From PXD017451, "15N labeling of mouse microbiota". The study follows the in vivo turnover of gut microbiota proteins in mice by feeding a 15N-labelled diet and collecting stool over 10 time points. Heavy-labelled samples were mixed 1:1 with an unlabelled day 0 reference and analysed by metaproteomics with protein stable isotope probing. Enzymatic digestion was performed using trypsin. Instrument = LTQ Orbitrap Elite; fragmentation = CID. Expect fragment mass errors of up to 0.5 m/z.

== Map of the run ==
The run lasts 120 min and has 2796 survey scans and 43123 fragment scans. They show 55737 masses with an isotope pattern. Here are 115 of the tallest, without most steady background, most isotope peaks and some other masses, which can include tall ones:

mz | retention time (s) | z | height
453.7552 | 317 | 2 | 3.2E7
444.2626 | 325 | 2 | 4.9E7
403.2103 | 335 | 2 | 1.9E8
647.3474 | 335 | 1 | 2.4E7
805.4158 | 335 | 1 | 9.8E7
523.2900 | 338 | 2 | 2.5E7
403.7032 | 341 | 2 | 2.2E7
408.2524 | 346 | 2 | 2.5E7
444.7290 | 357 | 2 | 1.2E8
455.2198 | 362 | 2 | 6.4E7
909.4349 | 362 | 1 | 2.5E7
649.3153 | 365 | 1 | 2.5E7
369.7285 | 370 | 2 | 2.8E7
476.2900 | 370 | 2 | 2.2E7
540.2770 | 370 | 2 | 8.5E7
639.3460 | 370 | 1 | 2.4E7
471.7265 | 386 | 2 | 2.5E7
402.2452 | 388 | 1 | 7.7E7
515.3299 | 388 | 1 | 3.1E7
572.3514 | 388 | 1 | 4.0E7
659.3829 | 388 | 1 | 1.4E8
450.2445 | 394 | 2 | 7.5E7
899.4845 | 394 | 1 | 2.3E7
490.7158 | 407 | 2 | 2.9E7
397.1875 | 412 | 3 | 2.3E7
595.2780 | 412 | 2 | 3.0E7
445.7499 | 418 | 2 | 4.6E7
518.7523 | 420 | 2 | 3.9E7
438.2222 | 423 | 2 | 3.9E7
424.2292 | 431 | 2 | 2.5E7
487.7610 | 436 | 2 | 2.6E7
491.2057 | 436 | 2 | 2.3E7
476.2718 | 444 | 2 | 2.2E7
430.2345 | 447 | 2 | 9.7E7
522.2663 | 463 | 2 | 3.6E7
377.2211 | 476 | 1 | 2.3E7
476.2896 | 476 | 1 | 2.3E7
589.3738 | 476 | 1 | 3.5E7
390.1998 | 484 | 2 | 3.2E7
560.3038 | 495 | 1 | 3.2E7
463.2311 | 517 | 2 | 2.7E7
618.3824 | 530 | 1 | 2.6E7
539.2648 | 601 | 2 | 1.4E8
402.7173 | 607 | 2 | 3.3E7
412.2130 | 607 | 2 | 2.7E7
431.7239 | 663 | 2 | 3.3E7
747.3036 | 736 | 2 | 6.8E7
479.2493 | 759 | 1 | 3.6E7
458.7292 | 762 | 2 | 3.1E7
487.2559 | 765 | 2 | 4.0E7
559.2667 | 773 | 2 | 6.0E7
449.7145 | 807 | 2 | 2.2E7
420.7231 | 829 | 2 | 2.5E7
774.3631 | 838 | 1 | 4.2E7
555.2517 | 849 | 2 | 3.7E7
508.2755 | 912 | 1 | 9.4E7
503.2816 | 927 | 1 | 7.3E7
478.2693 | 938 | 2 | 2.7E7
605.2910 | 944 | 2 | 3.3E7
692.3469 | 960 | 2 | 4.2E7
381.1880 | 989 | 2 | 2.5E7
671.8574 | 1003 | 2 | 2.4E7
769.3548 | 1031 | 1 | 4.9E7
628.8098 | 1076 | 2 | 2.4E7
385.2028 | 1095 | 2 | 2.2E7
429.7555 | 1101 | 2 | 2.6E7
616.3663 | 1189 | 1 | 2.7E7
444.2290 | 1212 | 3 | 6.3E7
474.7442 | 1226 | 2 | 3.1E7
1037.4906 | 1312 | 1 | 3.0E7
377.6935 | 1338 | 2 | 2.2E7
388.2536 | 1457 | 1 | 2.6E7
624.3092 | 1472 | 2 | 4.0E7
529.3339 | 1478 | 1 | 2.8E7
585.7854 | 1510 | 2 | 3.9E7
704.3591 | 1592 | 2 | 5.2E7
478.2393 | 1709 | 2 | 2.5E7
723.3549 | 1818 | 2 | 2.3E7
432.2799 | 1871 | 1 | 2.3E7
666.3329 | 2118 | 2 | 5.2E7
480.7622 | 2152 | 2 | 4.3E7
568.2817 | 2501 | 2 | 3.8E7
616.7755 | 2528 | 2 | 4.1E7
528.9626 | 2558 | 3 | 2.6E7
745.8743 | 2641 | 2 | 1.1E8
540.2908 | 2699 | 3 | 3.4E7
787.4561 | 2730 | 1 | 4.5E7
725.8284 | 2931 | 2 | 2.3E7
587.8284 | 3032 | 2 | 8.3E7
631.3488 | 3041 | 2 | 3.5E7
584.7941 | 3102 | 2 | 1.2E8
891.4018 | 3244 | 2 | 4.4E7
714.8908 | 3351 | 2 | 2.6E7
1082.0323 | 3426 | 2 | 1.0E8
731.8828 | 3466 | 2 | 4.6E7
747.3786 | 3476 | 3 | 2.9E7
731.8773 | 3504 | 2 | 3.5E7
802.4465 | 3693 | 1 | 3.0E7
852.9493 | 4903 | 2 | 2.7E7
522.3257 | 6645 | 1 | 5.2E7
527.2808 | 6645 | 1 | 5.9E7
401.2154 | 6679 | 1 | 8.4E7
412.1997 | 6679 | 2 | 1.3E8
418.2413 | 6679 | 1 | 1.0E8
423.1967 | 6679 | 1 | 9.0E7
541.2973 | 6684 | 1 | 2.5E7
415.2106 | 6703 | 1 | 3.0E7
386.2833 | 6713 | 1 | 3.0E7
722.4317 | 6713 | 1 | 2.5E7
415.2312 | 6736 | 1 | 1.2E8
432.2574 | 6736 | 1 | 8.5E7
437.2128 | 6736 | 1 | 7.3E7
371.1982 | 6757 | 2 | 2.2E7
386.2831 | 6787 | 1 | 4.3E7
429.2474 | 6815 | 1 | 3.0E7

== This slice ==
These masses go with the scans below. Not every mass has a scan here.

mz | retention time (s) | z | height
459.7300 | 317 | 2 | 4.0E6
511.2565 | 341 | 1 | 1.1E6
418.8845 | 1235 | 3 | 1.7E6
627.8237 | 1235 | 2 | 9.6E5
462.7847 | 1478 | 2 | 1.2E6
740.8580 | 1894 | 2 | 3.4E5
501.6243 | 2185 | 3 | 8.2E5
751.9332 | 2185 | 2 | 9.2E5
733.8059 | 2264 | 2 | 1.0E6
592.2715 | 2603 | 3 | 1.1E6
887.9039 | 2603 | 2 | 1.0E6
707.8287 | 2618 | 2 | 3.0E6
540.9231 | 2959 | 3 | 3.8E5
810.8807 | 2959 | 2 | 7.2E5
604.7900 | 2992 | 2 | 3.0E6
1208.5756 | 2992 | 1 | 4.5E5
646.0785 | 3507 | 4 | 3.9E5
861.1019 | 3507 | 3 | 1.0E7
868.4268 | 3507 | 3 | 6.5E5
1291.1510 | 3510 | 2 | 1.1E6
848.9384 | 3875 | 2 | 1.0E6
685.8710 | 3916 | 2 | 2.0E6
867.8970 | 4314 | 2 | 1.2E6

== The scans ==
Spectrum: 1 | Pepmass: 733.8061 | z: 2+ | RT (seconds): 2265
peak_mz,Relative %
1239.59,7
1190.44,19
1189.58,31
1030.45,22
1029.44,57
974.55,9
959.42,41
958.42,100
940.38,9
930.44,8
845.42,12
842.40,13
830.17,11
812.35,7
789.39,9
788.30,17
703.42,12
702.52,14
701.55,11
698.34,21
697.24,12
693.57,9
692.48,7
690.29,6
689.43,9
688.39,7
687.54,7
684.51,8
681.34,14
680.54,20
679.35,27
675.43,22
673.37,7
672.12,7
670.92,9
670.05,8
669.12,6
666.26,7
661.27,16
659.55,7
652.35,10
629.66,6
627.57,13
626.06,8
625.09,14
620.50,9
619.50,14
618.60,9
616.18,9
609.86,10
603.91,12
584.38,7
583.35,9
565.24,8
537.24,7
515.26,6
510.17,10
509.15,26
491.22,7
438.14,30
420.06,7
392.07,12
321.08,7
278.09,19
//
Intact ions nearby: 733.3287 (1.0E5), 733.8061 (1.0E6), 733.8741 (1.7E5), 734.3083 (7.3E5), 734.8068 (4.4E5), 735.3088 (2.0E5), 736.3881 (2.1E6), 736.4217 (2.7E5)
Best candidate: VTHGDDYGIAC[+57.0215]C[+57.0215]V [0.99]
Annotated peaks: b9 (958.42) | b10 (1029.44) | b9 iso1 (959.42) | b11 (1189.58) | y3 (438.14) | y6 (679.35) | y4 (509.15) | b12 2+ or y12-H2O 2+ (675.43) | b10 iso1 (1030.45) | b11 iso1 (1190.44) | y2 (278.09) | b7 (788.30) | y6-H2O (661.27) | y7 (842.40) | b8 (845.42) | b9-H2O (940.38) | b7 iso1 (789.39) | a9 (930.44) | y12 2+ (684.51) | y3-H2O (420.06) | y4-H2O (491.22) | b10 2+ (515.26)

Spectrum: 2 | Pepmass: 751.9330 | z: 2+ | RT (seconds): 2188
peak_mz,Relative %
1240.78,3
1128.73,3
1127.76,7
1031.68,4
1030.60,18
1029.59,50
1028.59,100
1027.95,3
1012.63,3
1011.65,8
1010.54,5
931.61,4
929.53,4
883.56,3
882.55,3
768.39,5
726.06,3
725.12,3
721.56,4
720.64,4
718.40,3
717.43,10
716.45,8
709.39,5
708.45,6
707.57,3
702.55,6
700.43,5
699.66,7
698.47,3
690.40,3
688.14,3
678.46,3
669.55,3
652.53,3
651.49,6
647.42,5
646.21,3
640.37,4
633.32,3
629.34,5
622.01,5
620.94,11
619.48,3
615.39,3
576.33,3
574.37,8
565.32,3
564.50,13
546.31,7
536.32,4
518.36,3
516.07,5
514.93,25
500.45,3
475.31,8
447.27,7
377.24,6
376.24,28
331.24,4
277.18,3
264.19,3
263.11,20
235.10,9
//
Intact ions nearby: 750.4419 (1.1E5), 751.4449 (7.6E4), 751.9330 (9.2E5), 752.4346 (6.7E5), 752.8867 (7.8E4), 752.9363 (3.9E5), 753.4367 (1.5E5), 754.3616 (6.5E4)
Best candidate: VYLVPGKGDVTINK [0.99]
Annotated peaks: y10 (1028.59) | y10 iso1 (1029.59) | b3 (376.24) | y10 2+ or b10 2+ (514.93) | b2 (263.11) | y11 2+ (564.50) | y12 2+ (620.94) | a2 (235.10) | y5 (574.37) | y4 or b4 (475.31) | y11 (1127.76) | a4 (447.27) | b3 iso1 (377.24) | y13 2+ (702.55) | b6 (629.34) | b9 (929.53) | y9 (931.61) | y12 (1240.78) | y11 iso1 (1128.73)

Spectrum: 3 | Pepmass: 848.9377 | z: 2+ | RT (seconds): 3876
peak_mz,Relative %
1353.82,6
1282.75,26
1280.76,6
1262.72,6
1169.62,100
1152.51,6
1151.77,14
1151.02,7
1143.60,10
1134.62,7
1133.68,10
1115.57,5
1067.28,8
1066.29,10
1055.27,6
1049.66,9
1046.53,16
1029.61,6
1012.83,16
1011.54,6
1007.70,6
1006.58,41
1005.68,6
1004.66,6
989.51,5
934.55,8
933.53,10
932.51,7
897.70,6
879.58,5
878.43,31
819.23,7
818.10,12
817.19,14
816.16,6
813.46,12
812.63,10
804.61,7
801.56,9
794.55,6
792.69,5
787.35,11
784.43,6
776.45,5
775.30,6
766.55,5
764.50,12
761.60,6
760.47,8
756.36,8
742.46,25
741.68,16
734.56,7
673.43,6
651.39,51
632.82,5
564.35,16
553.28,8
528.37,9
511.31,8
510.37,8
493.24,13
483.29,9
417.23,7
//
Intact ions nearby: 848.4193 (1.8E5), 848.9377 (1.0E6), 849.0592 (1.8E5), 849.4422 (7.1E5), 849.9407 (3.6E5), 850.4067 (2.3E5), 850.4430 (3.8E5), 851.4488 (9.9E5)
Best candidate: GTANAIYQNISFIER [0.99]
Annotated peaks: y9 (1169.62) | y5 (651.39) | y8 (1006.58) | y7 (878.43) | y10 (1282.75) | b10 (1046.53) | y4 (564.35) | y6 (764.50) | b9 (933.53) | b11 (1133.68) | b6 (528.37) | b6-H2O (510.37) | b11 iso1 (1134.62) | y12 2+ (734.56) | y3 (417.23) | b10-NH3 (1029.61) | y11 (1353.82) | y8 iso1 (1007.70) | b7-H2O (673.43) | b12 (1280.76) | b12-H2O (1262.72) | y7 iso1 (879.58) | b11-H2O (1115.57) | y8-NH3 (989.51)

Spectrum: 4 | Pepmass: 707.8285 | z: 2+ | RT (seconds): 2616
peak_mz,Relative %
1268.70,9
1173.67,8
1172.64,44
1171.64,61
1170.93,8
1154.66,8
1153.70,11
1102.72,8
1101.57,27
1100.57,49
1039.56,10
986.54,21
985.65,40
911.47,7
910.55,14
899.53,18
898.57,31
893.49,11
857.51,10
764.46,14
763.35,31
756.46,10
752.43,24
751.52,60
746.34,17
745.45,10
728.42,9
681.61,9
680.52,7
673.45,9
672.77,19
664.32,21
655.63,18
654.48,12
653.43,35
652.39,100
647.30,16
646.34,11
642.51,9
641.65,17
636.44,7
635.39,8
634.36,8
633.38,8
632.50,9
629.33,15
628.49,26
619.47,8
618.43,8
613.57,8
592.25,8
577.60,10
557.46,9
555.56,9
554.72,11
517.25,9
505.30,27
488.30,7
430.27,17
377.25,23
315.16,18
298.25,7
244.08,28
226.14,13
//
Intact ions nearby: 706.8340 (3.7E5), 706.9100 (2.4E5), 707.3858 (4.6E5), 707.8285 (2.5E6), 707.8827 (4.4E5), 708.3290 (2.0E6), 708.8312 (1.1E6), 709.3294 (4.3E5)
Best candidate: NEADSFVFQTEK [0.99]
Annotated peaks: y5 (652.39) | y10 (1171.64) | y6 (751.52) | y9 (1100.57) | y10 iso1 (1172.64) | y8 (985.65) | y5 iso1 (653.43) | y7 (898.57) | b7 (763.35) | b2 (244.08) | y4 (505.30) | y9 iso1 (1101.57) | y6 iso1 (752.43) | y3 (377.25) | b6 (664.32) | y8 iso1 (986.54) | y7 iso1 (899.53) | b3 (315.16) | b4 (430.27) | b7-NH3 (746.34) | b6-NH3 (647.30) | b8 (910.55) | b7 iso1 (764.46) | b2-H2O (226.14) | b6-H2O (646.34) | b8-NH3 (893.49) | b7-H2O (745.45) | b11 (1268.70) | b5 (517.25) | y5-NH3 (635.39) | b8 iso1 (911.47) | b3-NH3 (298.25) | y4-NH3 (488.30)

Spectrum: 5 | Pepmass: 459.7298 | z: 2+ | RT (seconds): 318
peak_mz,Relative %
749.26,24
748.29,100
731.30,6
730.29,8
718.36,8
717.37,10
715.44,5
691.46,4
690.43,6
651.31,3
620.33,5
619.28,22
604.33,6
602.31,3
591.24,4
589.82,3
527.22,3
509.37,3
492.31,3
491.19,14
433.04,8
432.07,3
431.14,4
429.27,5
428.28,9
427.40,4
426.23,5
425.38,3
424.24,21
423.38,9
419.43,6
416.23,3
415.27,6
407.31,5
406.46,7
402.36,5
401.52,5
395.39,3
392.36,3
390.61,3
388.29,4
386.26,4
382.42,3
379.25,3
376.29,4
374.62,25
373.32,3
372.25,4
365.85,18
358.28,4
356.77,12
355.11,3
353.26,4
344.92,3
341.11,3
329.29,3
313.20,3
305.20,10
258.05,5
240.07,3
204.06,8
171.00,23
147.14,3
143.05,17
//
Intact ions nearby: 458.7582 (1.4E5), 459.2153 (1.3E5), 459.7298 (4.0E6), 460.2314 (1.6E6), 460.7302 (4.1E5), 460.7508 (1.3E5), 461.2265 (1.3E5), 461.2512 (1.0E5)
Best candidate: AVEQDATGK [0.99]
Annotated peaks: y7 (748.29) | y7 2+ (374.62) | y7 iso1 (749.26) | b2 (171.00) | y6 (619.28) | y8 2+ (424.24) | y7-H2O 2+ (365.85) | a2 (143.05) | y5 (491.19) | y3 (305.20) | b4 (428.28) | y7-H2O (730.29) | y2 (204.06) | y6 iso1 (620.33) | y5 iso1 (492.31) | y1 (147.14)

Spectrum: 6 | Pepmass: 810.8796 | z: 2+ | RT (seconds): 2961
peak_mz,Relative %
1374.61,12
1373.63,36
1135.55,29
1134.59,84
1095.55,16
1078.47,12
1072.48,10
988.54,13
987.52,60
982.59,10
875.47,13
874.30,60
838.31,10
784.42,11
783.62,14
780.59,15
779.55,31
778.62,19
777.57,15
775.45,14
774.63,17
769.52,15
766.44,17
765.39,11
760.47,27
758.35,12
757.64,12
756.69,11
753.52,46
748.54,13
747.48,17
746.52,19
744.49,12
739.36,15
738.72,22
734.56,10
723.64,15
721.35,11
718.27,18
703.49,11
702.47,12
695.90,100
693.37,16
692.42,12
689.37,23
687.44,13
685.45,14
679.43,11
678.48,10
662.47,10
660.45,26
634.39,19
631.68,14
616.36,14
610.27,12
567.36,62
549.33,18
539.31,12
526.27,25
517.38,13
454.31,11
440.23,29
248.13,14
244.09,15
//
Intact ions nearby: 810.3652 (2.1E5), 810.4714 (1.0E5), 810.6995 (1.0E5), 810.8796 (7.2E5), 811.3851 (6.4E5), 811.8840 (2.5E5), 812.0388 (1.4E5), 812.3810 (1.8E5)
Best candidate: DDAGKFLNAYYESK [0.99]
Annotated peaks: y12 2+ (695.90) | y9 (1134.59) | y7 (874.30) | y8 (987.52) | y13 2+ (753.52) | y9 iso1 (1135.55) | y6 (760.47) | y11 2+ (660.45) | y4 (526.27) | y5 (689.37) | b6 (634.39) | b10 (1095.55) | b6-H2O (616.36) | y7 iso1 (875.47) | y8 iso1 (988.54) | b10-NH3 (1078.47)

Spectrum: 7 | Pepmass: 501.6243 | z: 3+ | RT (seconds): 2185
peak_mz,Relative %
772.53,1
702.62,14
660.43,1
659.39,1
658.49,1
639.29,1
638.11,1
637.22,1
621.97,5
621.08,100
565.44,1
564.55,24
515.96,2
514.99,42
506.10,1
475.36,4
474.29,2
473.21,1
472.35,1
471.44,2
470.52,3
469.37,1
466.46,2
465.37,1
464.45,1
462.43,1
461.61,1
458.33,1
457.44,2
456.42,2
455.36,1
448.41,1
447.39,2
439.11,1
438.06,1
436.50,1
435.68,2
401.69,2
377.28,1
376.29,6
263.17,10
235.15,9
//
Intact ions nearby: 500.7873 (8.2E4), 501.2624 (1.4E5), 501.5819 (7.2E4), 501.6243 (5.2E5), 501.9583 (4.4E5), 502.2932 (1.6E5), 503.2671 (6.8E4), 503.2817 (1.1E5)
The same neutral mass as scan 2, in a different charge state and at about the same time. The peaks in common include that scan's b2, b3, y11 2+, y12 2+ and y13 2+.
Best candidate: VYLVPGKGDVTINK [0.99]
Annotated peaks: y12 2+ (621.08) | y10 2+ or b10 2+ (514.99) | y11 2+ (564.55) | y13 2+ (702.62) | b2 (263.17) | a2 (235.15) | b3 (376.29) | a4 (447.39) | b3 iso1 (377.28)

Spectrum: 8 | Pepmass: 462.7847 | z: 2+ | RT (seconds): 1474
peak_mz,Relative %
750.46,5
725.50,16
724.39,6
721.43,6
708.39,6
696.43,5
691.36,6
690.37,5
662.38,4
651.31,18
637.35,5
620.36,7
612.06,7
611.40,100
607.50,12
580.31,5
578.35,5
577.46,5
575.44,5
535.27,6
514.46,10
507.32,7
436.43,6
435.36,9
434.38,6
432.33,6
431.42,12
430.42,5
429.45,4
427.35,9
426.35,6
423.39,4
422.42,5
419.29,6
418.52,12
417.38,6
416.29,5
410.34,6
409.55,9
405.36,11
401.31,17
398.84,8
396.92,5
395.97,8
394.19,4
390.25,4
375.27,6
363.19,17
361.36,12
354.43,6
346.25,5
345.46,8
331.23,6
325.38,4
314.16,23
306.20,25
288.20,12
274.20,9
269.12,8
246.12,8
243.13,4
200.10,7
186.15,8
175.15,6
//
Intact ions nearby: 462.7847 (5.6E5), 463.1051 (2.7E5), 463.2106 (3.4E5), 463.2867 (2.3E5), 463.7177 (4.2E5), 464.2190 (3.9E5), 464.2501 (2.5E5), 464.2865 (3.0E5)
Best candidate: AGANPIILR [0.99]
Annotated peaks: y5 (611.40) | y5 2+ (306.20) | b4 (314.16) | y3 (401.31) | y6 2+ (363.19) | y6 (725.50) | y2 (288.20) | y4 (514.46) | y8 2+ (427.35) | b6-NH3 (507.32) | b3 (200.10) | b7-NH3 (620.36) | y1 (175.15) | b7 (637.35) | b8 (750.46) | b5-NH3 (394.19)

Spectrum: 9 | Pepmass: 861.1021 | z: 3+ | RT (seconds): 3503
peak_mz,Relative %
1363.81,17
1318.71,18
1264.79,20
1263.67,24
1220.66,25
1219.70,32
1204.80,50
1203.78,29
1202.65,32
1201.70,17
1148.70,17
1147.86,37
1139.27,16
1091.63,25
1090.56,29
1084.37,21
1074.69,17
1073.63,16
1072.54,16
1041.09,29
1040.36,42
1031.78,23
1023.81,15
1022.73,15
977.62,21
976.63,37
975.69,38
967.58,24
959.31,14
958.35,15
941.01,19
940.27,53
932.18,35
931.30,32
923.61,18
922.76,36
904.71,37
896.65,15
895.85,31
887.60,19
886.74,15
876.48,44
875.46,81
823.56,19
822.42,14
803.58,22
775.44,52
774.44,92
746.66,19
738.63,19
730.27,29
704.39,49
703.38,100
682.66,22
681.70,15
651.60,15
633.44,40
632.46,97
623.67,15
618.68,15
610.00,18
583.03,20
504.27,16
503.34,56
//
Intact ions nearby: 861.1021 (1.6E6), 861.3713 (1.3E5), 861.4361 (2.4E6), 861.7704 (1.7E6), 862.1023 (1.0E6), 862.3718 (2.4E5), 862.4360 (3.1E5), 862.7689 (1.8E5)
Best candidate: LEHTINNLDNVVENTTAAESQIR [0.99]
Annotated peaks: y6 (703.38) | y5 or b11 2+ (632.46) | y7 (774.44) | y8 (875.46) | y4 (503.34) | b17 2+ (940.27) | y7 iso1 (775.44) | y6 iso1 (704.39) | y8 iso1 (876.48) | b19 2+ (1040.36) | b18 2+ (975.69) | b21 2+ (1147.86) | b16 2+ (904.71) | y11 (1219.70) | y10 (1090.56) | y11 iso1 (1220.66) | y10 iso1 (1091.63) | b11 (1263.67) | b14 2+ (803.58) | b10 2+ (583.03) | b11 iso1 (1264.79) | b13 2+ (746.66) | y12 (1318.71) | b20-H2O 2+ (1074.69) | y4 iso1 (504.27) | y10-H2O (1072.54) | b7 (822.42)

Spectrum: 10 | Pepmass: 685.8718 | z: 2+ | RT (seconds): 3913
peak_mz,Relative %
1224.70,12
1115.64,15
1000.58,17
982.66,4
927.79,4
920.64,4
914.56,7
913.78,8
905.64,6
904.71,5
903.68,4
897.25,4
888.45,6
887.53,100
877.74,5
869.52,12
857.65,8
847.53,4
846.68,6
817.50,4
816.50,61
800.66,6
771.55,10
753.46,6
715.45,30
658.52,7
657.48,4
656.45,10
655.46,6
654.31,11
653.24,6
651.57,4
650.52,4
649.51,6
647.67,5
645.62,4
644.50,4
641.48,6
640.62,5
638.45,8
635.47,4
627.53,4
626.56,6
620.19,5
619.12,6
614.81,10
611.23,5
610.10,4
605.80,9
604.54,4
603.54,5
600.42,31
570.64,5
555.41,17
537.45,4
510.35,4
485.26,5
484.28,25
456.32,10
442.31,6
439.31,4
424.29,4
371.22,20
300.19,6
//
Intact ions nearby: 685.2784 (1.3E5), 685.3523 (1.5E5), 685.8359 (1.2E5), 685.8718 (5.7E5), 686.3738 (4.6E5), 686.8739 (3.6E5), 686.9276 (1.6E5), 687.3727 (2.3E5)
Best candidate: AALDIATDPWGIK [0.99]
Annotated peaks: y8 (887.53) | y7 (816.50) | y5 (600.42) | y6 (715.45) | b5 (484.28) | b4 (371.22) | y9 (1000.58) | b6 (555.41) | y10 (1115.64) | y8-H2O (869.52) | b12 (1224.70) | b8 (771.55) | a5 (456.32) | y11 2+ (614.81) | b7 (656.45) | y11-H2O 2+ (605.80) | b7-H2O (638.45) | y8 iso1 (888.45) | y3-NH3 (300.19) | b8-H2O (753.46) | b7 iso1 (657.48) | b6-H2O (537.45) | y9-H2O (982.66) | y7 iso1 (817.50)

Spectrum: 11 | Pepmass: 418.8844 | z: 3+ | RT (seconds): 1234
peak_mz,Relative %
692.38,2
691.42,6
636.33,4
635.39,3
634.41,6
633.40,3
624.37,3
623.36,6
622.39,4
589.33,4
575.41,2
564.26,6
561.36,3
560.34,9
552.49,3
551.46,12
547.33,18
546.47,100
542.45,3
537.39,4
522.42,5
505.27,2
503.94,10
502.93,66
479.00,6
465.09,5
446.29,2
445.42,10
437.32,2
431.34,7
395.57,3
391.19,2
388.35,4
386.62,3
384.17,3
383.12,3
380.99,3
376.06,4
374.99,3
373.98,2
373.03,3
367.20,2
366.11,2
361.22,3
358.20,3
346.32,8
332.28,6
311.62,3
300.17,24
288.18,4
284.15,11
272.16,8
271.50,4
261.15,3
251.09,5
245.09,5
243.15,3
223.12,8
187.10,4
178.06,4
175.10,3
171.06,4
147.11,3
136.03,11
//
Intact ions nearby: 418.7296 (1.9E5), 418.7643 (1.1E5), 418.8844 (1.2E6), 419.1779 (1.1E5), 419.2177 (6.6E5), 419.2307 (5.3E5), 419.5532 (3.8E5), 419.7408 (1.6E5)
Best candidate: YSDVVMEVGKK [0.99]
Annotated peaks: y10 2+ (546.47) | y9 2+ (502.93) | immonium Y (136.03) | y8 2+ (445.42) | y5 (560.34) | y5-NH3 2+ or y5-H2O 2+ (272.16) | a2 (223.12) | y6 2+ (346.32) | y4 (431.34) | y6 (691.42) | y3 (332.28) | b5 (564.26) | b2 (251.09) | y5 iso1 (561.36) | y1 (147.11) | b3 (366.11) | y6 iso1 (692.38)

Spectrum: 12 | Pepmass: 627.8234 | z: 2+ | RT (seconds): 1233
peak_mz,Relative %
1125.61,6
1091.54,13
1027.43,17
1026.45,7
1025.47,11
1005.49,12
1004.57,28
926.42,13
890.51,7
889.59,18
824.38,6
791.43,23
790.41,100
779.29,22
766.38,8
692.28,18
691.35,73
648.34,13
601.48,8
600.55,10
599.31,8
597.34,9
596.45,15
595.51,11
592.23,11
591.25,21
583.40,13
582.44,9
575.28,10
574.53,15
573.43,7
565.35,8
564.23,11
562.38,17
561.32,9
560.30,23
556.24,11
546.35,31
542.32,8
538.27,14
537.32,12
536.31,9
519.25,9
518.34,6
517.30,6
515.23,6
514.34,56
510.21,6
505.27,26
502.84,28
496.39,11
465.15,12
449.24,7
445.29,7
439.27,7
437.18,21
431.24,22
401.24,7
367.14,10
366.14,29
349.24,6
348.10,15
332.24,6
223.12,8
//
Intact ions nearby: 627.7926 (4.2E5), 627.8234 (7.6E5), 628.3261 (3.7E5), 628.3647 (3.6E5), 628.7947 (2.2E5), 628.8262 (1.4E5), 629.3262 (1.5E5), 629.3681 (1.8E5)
Same neutral mass as scan 11, at another charge and at about the same time. Shared peaks include scan 11's b5, y3, y4, y5, y6, y8 2+, y9 2+ and y10 2+.
Best candidate: YSDVVMEVGKK [0.99]
Annotated peaks: y7 (790.41) | y6 (691.35) | y10 2+ (546.35) | b3 (366.14) | y9 2+ (502.84) | y9 (1004.57) | y5 (560.30) | y7 iso1 (791.43) | y4 (431.24) | a4 (437.18) | y8 (889.59) | y6 iso1 (692.28) | b3-H2O (348.10) | y10 (1091.54) | y9 iso1 (1005.49) | b4 (465.15) | b5 (564.23) | b3 iso1 (367.14) | y5 iso1 (561.32) | a2 (223.12) | y5-H2O (542.32) | y8 2+ (445.29) | y8 iso1 (890.51) | y3 (332.24) | b7 (824.38)

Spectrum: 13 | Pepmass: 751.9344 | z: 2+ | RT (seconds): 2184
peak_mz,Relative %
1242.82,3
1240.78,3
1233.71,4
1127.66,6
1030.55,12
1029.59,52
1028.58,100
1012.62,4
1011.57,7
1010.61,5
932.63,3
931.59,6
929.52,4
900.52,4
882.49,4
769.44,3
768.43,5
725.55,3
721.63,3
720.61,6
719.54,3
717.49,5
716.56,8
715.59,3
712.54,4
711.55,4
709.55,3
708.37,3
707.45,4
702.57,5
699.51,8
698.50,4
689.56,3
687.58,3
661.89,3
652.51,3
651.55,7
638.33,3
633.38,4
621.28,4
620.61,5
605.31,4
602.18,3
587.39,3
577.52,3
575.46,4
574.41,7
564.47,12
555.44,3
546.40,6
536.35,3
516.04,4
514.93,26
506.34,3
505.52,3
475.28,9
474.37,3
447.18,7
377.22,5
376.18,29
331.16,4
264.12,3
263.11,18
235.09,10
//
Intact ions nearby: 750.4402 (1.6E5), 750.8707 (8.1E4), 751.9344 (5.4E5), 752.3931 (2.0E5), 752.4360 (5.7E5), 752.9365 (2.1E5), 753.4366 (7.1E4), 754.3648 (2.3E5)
Same precursor as scan 2 and at about the same time. The peaks in common include scan 2's b3, b9, y5, y9, y10, y11, y11 2+ and y12.
Best candidate: VYLVPGKGDVTINK [0.99]
Annotated peaks: y10 (1028.58) | y10 iso1 (1029.59) | b3 (376.18) | y10 2+ or b10 2+ (514.93) | b2 (263.11) | y11 2+ (564.47) | a2 (235.09) | y4 or b4 (475.28) | y5 (574.41) | y11 (1127.66) | y9 (931.59) | b3 iso1 (377.22) | b9 (929.52) | y12 (1240.78) | b12 (1242.82) | y9 iso1 (932.63)

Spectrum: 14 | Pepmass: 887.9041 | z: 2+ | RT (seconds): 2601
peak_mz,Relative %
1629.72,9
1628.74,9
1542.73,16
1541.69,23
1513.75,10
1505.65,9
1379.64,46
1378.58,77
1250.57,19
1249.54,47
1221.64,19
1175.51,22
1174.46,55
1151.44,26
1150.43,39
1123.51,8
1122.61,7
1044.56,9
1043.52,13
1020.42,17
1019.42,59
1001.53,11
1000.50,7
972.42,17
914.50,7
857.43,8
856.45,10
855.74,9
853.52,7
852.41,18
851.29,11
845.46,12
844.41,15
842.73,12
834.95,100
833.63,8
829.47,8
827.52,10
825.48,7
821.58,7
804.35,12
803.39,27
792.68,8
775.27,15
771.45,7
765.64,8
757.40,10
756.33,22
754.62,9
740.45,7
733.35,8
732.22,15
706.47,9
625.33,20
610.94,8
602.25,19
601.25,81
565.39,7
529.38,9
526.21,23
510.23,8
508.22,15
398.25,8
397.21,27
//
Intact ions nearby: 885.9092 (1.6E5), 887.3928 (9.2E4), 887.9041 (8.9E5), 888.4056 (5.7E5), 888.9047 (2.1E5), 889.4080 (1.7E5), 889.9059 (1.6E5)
Best candidate: IRDTDMASEMVEYSK [0.99]
Annotated peaks: b5 (601.25) | b12 (1378.58) | b9 (1019.42) | y10 (1174.46) | b11 (1249.54) | b12 iso1 (1379.64) | b10 (1150.43) | b7 (803.39) | y3 (397.21) | b10 iso1 (1151.44) | b13 (1541.69) | y4 (526.21) | y6 (756.33) | y10 iso1 (1175.51) | y5 (625.33) | b5 iso1 (602.25) | b11 iso1 (1250.57) | y8 (972.42) | b9 iso1 (1020.42) | b13 iso1 (1542.73) | y4-H2O (508.22) | b6 (732.22) | y9 (1043.52) | b7 iso1 (804.35) | y6 iso1 (757.40) | y13 (1505.65) | b14 (1628.74) | y9 iso1 (1044.56) | b14 iso1 (1629.72) | b6 iso1 (733.35) | b9 2+ (510.23) | y3 iso1 (398.25) | a10 (1122.61) | b13 2+ (771.45)

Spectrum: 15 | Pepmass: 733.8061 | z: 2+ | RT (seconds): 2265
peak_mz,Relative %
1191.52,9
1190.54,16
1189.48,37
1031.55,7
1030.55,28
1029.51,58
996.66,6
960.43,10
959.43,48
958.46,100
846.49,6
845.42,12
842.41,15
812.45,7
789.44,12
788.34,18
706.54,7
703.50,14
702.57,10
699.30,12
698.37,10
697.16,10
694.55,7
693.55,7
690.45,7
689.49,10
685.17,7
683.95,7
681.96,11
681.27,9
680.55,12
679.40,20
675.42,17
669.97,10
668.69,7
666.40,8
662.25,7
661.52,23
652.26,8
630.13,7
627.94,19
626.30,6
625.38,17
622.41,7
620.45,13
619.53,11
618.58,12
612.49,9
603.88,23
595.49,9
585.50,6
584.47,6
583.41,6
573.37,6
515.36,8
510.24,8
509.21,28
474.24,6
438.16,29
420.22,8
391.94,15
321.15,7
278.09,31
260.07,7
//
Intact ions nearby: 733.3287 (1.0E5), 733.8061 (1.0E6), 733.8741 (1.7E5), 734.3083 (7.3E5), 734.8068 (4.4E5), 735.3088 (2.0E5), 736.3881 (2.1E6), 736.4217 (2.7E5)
Same precursor as scan 1 and at about the same time. Recurring here: that scan's b10, b10 2+, b11, y2, y3, y4, y6 and y7.
Best candidate: VTHGDDYGIAC[+57.0215]C[+57.0215]V [0.99]
Annotated peaks: b9 (958.46) | b10 (1029.51) | b9 iso1 (959.43) | b11 (1189.48) | y2 (278.09) | y3 (438.16) | y4 (509.21) | b10 iso1 (1030.55) | y6 (679.40) | b7 (788.34) | b6 (625.38) | b12 2+ or y12-H2O 2+ (675.42) | b11 iso1 (1190.54) | y7 (842.41) | b8 (845.42) | b11 2+ (595.49) | y3-H2O (420.22) | b10 2+ (515.36) | b5 (510.24) | y2-H2O (260.07) | y5 (622.41) | b3-NH3 (321.15) | b6 iso1 (626.30) | b8 iso1 (846.49)

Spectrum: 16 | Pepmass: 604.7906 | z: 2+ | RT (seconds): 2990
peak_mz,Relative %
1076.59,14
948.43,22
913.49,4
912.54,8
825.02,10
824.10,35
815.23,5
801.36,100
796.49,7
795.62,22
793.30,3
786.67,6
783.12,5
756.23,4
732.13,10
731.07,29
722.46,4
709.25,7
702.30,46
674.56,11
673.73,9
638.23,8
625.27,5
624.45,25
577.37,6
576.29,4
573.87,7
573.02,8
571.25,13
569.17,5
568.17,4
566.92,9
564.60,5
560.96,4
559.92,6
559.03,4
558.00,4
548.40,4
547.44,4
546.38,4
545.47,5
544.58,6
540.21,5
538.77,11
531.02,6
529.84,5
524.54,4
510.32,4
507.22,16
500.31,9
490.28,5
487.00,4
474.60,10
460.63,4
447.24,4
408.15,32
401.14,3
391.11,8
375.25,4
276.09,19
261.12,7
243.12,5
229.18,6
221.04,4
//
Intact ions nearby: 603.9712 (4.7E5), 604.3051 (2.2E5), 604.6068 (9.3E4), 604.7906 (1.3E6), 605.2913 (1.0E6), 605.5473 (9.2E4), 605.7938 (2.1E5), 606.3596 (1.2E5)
Best candidate: DRDIAMVFQN [0.99]
Annotated peaks: b7 (801.36) | b6 (702.30) | y3 (408.15) | b8 (948.43) | y4 (507.22) | b9 (1076.59) | b5 (571.25) | b4 (500.31) | y5 (638.23) | y3-NH3 (391.11) | y2 (261.12) | y6 (709.25) | y2-H2O (243.12) | y4-NH3 (490.28)

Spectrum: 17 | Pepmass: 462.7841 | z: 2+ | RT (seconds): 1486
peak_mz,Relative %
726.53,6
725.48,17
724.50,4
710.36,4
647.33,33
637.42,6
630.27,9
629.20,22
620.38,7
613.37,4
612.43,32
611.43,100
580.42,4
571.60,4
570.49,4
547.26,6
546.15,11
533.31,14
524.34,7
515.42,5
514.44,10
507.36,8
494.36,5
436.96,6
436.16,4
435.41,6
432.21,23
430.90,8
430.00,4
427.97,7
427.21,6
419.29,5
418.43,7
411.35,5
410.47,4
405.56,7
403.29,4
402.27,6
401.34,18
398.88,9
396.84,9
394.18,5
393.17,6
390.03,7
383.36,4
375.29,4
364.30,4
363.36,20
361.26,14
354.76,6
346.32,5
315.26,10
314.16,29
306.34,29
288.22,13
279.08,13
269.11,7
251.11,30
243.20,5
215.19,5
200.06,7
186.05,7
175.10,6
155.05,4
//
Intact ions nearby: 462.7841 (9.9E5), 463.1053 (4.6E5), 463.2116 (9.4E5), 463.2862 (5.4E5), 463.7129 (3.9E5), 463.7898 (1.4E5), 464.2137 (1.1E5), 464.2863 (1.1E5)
The same precursor as scan 8 and at about the same time. Recurring here: scan 8's y1, y2, y3, y4, y5, y5 2+, y6 and y6 2+.
Best candidate: AGANPIILR [0.99]
Annotated peaks: y5 (611.43) | y5 iso1 (612.43) | y5 2+ (306.34) | b4 (314.16) | y6 2+ (363.36) | y3 (401.34) | y6 (725.48) | y2 (288.22) | y4 (514.44) | y7 2+ (398.88) | b6-NH3 (507.36) | b7-NH3 (620.38) | b6 (524.34) | b3 (200.06) | y3 iso1 (402.27) | b5-H2O (393.17) | b7 (637.42) | y6 iso1 (726.53) | y1 (175.10) | b5 (411.35)

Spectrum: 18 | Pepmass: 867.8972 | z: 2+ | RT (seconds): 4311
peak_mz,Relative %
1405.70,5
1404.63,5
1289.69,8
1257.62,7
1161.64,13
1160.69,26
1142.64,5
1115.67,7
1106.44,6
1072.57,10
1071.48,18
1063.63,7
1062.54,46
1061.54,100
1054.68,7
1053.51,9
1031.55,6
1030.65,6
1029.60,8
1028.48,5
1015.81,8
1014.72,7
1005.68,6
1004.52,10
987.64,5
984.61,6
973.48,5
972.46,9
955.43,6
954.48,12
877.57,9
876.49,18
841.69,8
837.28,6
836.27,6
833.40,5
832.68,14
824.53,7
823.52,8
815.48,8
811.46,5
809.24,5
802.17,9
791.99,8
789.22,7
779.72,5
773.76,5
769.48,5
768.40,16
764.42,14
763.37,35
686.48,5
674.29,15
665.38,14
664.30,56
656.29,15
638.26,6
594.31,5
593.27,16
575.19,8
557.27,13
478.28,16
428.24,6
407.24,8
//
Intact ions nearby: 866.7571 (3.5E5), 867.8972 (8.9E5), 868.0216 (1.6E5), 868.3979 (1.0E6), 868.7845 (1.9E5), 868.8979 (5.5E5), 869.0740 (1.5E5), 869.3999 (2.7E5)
Best candidate: SAGDDEVGQLVADAMEK [0.99]
Annotated peaks: y10 (1061.54) | y6 (664.30) | y10 iso1 (1062.54) | y7 (763.37) | y11 (1160.69) | y8 (876.49) | b11 (1071.48) | y4 (478.28) | y5 (593.27) | b7-H2O (656.29) | b7 (674.29) | y7 iso1 (764.42) | y6 iso1 (665.38) | y11 iso1 (1161.64) | b6-H2O (557.27) | b10-H2O (954.48) | b11 iso1 (1072.57) | y9 (1004.52) | b10 (972.46) | y8 iso1 (877.57) | b11-H2O (1053.51) | b6 (575.19) | y3 (407.24) | y12 (1289.69) | b13 (1257.62) | b5-H2O (428.24) | y9 iso1 (1005.68) | y5 iso1 (594.31) | y13 (1404.63) | b10 iso1 (973.48) | y13 iso1 (1405.70)

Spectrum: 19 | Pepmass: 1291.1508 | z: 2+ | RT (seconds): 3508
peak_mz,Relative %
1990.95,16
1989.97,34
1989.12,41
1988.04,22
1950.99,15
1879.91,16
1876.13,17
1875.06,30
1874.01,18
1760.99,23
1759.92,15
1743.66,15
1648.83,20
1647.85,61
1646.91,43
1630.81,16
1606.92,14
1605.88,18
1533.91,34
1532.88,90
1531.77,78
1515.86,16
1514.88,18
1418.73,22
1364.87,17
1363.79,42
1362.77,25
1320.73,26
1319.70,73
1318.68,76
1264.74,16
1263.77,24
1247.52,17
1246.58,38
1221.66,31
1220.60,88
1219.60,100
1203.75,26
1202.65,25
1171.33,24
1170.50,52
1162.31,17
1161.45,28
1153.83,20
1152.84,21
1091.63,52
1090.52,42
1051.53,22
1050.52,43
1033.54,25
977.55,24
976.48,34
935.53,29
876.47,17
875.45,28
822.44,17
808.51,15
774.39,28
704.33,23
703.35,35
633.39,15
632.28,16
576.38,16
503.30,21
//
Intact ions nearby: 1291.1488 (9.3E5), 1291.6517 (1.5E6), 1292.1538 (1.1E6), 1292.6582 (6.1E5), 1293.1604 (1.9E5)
Same neutral mass as scan 9, in a different charge state and at about the same time. Recurring here: that scan's b11, y4, y6, y7, y8, y10, y11 and y12.
Best candidate: LEHTINNLDNVVENTTAAESQIR [0.99]
Annotated peaks: y11 (1219.60) | y14 iso1 (1532.88) | y11 iso1 (1220.60) | y14 (1531.77) | y12 (1318.68) | y12 iso1 (1319.70) | y21 2+ (1170.50) | y15 (1646.91) | b9 (1050.52) | y10 (1090.52) | b11-NH3 (1246.58) | y6 (703.35) | y9 (976.48) | b8 (935.53) | y8 (875.45) | y7 (774.39) | y11-NH3 (1202.65) | b9-NH3 (1033.54) | b12 (1362.77) | b11 (1263.77) | y9 iso1 (977.55) | b9 iso1 (1051.53) | y18 (1988.04) | y4 (503.30) | y17 (1874.01) | b14 (1605.88) | b11-NH3 iso1 (1247.52) | y8 iso1 (876.47) | b7 (822.44) | y5 (632.28) | b5-H2O (576.38) | b11 iso1 (1264.74) | y16 (1759.92) | b14 iso1 (1606.92)

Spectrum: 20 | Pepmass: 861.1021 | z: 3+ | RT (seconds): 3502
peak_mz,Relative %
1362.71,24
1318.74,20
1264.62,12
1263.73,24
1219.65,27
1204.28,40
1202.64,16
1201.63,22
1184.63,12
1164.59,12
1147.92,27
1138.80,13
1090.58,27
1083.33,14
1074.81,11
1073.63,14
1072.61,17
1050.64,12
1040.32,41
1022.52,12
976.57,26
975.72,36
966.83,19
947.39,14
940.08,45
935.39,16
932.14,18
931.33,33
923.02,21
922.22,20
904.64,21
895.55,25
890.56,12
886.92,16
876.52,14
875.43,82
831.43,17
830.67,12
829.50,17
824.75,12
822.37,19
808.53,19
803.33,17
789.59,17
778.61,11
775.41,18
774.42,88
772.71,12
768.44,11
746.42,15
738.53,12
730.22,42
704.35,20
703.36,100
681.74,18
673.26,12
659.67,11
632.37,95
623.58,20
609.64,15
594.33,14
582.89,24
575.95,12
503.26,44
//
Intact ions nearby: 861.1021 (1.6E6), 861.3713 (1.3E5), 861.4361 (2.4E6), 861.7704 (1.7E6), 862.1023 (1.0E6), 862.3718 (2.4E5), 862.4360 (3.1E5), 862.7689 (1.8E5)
The same precursor as scan 9 and at about the same time. The peaks in common include scan 9's b21 2+, y4, y6, y7, y8, y10, y11 and y12.
Best candidate: LEHTINNLDNVVENTTAAESQIR [0.99]
Annotated peaks: y6 (703.36) | y5 (632.37) | y7 (774.42) | y8 (875.43) | b17 2+ (940.08) | y4 (503.26) | b19 2+ (1040.32) | b22 2+ (1204.28) | b18 2+ (975.72) | b21 2+ (1147.92) | y11 (1219.65) | y10 (1090.58) | y9 (976.57) | b16-H2O 2+ (895.55) | b12 (1362.71) | b10 2+ (582.89) | b11 (1263.73) | b16 2+ (904.64) | y12 (1318.74) | y6 iso1 (704.35) | b7 (822.37) | y7 iso1 (775.41) | b14 2+ (803.33) | y10-H2O (1072.61) | b13 2+ (746.42) | y8 iso1 (876.52) | y10-H2O iso1 (1073.63) | b5 (594.33) | b10 (1164.59) | a9 (1022.52) | b9 (1050.64) | b11 iso1 (1264.62)

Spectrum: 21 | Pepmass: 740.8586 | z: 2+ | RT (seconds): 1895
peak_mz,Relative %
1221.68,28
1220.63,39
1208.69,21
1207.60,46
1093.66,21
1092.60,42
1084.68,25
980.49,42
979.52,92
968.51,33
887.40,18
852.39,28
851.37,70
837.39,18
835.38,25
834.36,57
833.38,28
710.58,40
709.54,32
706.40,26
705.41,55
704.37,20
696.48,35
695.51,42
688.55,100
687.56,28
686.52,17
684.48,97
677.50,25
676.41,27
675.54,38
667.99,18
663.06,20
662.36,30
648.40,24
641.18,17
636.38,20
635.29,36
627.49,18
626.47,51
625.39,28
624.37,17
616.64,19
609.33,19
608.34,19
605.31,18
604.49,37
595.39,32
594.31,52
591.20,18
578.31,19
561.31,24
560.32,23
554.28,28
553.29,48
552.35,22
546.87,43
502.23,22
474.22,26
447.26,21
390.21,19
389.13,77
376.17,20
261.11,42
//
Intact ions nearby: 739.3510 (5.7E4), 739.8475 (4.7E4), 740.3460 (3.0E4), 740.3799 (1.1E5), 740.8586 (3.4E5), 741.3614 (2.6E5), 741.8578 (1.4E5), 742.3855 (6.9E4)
Best candidate: LC[+57.0215]DIKQEFADGGK [0.99]
Annotated peaks: y12 2+ (684.48) | y9 (979.52) | b3 (389.13) | y8 (851.37) | y6 (594.31) | b9 2+ (553.29) | y11 (1207.60) | y10 2+ (546.87) | y3 (261.11) | y10 (1092.60) | y9 iso1 (980.49) | b10 (1220.63) | y11 2+ (604.49) | y8 iso1 (852.39) | b10 iso1 (1221.68) | y8-H2O (833.38) | a4 (474.22) | b4 (502.23) | y11 iso1 (1208.69) | y10 iso1 (1093.66) | y5 (447.26) | y4 (376.17) | b3 iso1 (390.21) | b12 2+ (667.99) | b7 (887.40)

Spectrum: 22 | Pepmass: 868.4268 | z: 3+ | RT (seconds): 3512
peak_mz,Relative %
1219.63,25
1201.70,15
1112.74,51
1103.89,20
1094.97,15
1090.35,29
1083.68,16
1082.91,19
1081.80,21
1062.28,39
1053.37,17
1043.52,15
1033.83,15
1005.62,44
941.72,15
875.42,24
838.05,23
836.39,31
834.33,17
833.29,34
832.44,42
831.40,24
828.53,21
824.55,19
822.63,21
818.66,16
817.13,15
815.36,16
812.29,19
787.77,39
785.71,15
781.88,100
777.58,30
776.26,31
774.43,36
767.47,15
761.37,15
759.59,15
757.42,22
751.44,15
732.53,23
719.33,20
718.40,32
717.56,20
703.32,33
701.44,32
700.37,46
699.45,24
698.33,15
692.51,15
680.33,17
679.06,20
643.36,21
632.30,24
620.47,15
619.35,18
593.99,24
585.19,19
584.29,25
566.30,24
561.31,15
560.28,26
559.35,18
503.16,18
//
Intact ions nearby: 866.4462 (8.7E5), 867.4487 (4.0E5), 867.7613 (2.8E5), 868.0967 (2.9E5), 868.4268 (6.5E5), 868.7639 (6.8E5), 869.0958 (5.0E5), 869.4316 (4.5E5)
Compared with scan 19, the neutral mass is about 21.97 Da heavier. Recurring here: that scan's y4, y5, y6, y7, y8 and y11.
Best candidate: LEHTINNLDNVVENTTAAESQIR + a sodium ion in place of a proton (+21.982 Da) (site open) [0.90]
Annotated peaks: y20 2+ (1112.74) | y18 2+ (1005.62) | y19 2+ (1062.28) | y21 3+ (787.77) | y7 (774.43) | y6 (703.32) | y11 (1219.63) | a5 (566.30) | y5 (632.30) | b10 2+ (593.99) | y8 (875.42) | b11 2+ (643.36) | y4 (503.16) | a6 (680.33) | b20 2+ (1094.97)

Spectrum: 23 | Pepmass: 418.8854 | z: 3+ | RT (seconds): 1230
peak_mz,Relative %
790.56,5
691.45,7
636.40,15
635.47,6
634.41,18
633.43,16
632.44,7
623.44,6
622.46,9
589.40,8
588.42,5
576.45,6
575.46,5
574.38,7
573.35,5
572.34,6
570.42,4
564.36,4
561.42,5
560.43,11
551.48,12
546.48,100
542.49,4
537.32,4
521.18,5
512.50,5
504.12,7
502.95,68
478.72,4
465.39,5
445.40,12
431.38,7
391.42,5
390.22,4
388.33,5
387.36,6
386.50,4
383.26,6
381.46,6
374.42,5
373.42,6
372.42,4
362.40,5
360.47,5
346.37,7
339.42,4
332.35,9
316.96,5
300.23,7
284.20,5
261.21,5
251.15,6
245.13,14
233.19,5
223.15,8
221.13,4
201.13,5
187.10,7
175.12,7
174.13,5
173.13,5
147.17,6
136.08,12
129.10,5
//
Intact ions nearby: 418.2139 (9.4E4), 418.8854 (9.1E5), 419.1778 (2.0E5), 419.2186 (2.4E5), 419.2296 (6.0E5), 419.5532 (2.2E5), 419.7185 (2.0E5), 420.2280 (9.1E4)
Same neutral mass as scan 12, in a different charge state and at about the same time. Shared peaks include that scan's y3, y4, y5, y6, y7, y8 2+, y9 2+ and y10 2+.
Best candidate: YSDVVMEVGKK [0.99]
Annotated peaks: y10 2+ (546.48) | y9 2+ (502.95) | y8 2+ (445.40) | immonium Y (136.08) | y5 (560.43) | y3 (332.35) | a2 (223.15) | y4 (431.38) | y6 (691.45) | y1 (147.17) | b2 (251.15) | y5 iso1 (561.42) | y7 (790.56) | b5 (564.36)

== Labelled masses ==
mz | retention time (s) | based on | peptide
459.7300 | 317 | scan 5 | AVEQDATGK
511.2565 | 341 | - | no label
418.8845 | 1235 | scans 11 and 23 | YSDVVMEVGKK
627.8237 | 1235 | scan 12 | YSDVVMEVGKK
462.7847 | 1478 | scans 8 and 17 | AGANPIILR
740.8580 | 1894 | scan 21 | LC[+57.0215]DIKQEFADGGK
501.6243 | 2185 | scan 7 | VYLVPGKGDVTINK
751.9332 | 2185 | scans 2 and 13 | VYLVPGKGDVTINK
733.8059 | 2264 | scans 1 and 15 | VTHGDDYGIAC[+57.0215]C[+57.0215]V
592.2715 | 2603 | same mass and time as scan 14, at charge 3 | IRDTDMASEMVEYSK
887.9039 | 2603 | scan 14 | IRDTDMASEMVEYSK
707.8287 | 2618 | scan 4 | NEADSFVFQTEK
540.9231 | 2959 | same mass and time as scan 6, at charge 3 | DDAGKFLNAYYESK
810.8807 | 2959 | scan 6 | DDAGKFLNAYYESK
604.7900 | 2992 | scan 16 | DRDIAMVFQN
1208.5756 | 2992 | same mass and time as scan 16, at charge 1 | DRDIAMVFQN
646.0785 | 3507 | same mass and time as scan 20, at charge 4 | LEHTINNLDNVVENTTAAESQIR
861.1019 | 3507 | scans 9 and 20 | LEHTINNLDNVVENTTAAESQIR
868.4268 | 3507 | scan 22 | LEHTINNLDNVVENTTAAESQIR and a sodium ion in place of a proton (+21.982 Da), position not fixed by the fragments
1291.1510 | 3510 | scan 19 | LEHTINNLDNVVENTTAAESQIR
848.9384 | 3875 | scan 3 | GTANAIYQNISFIER
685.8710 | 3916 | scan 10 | AALDIATDPWGIK
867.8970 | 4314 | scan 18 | SAGDDEVGQLVADAMEK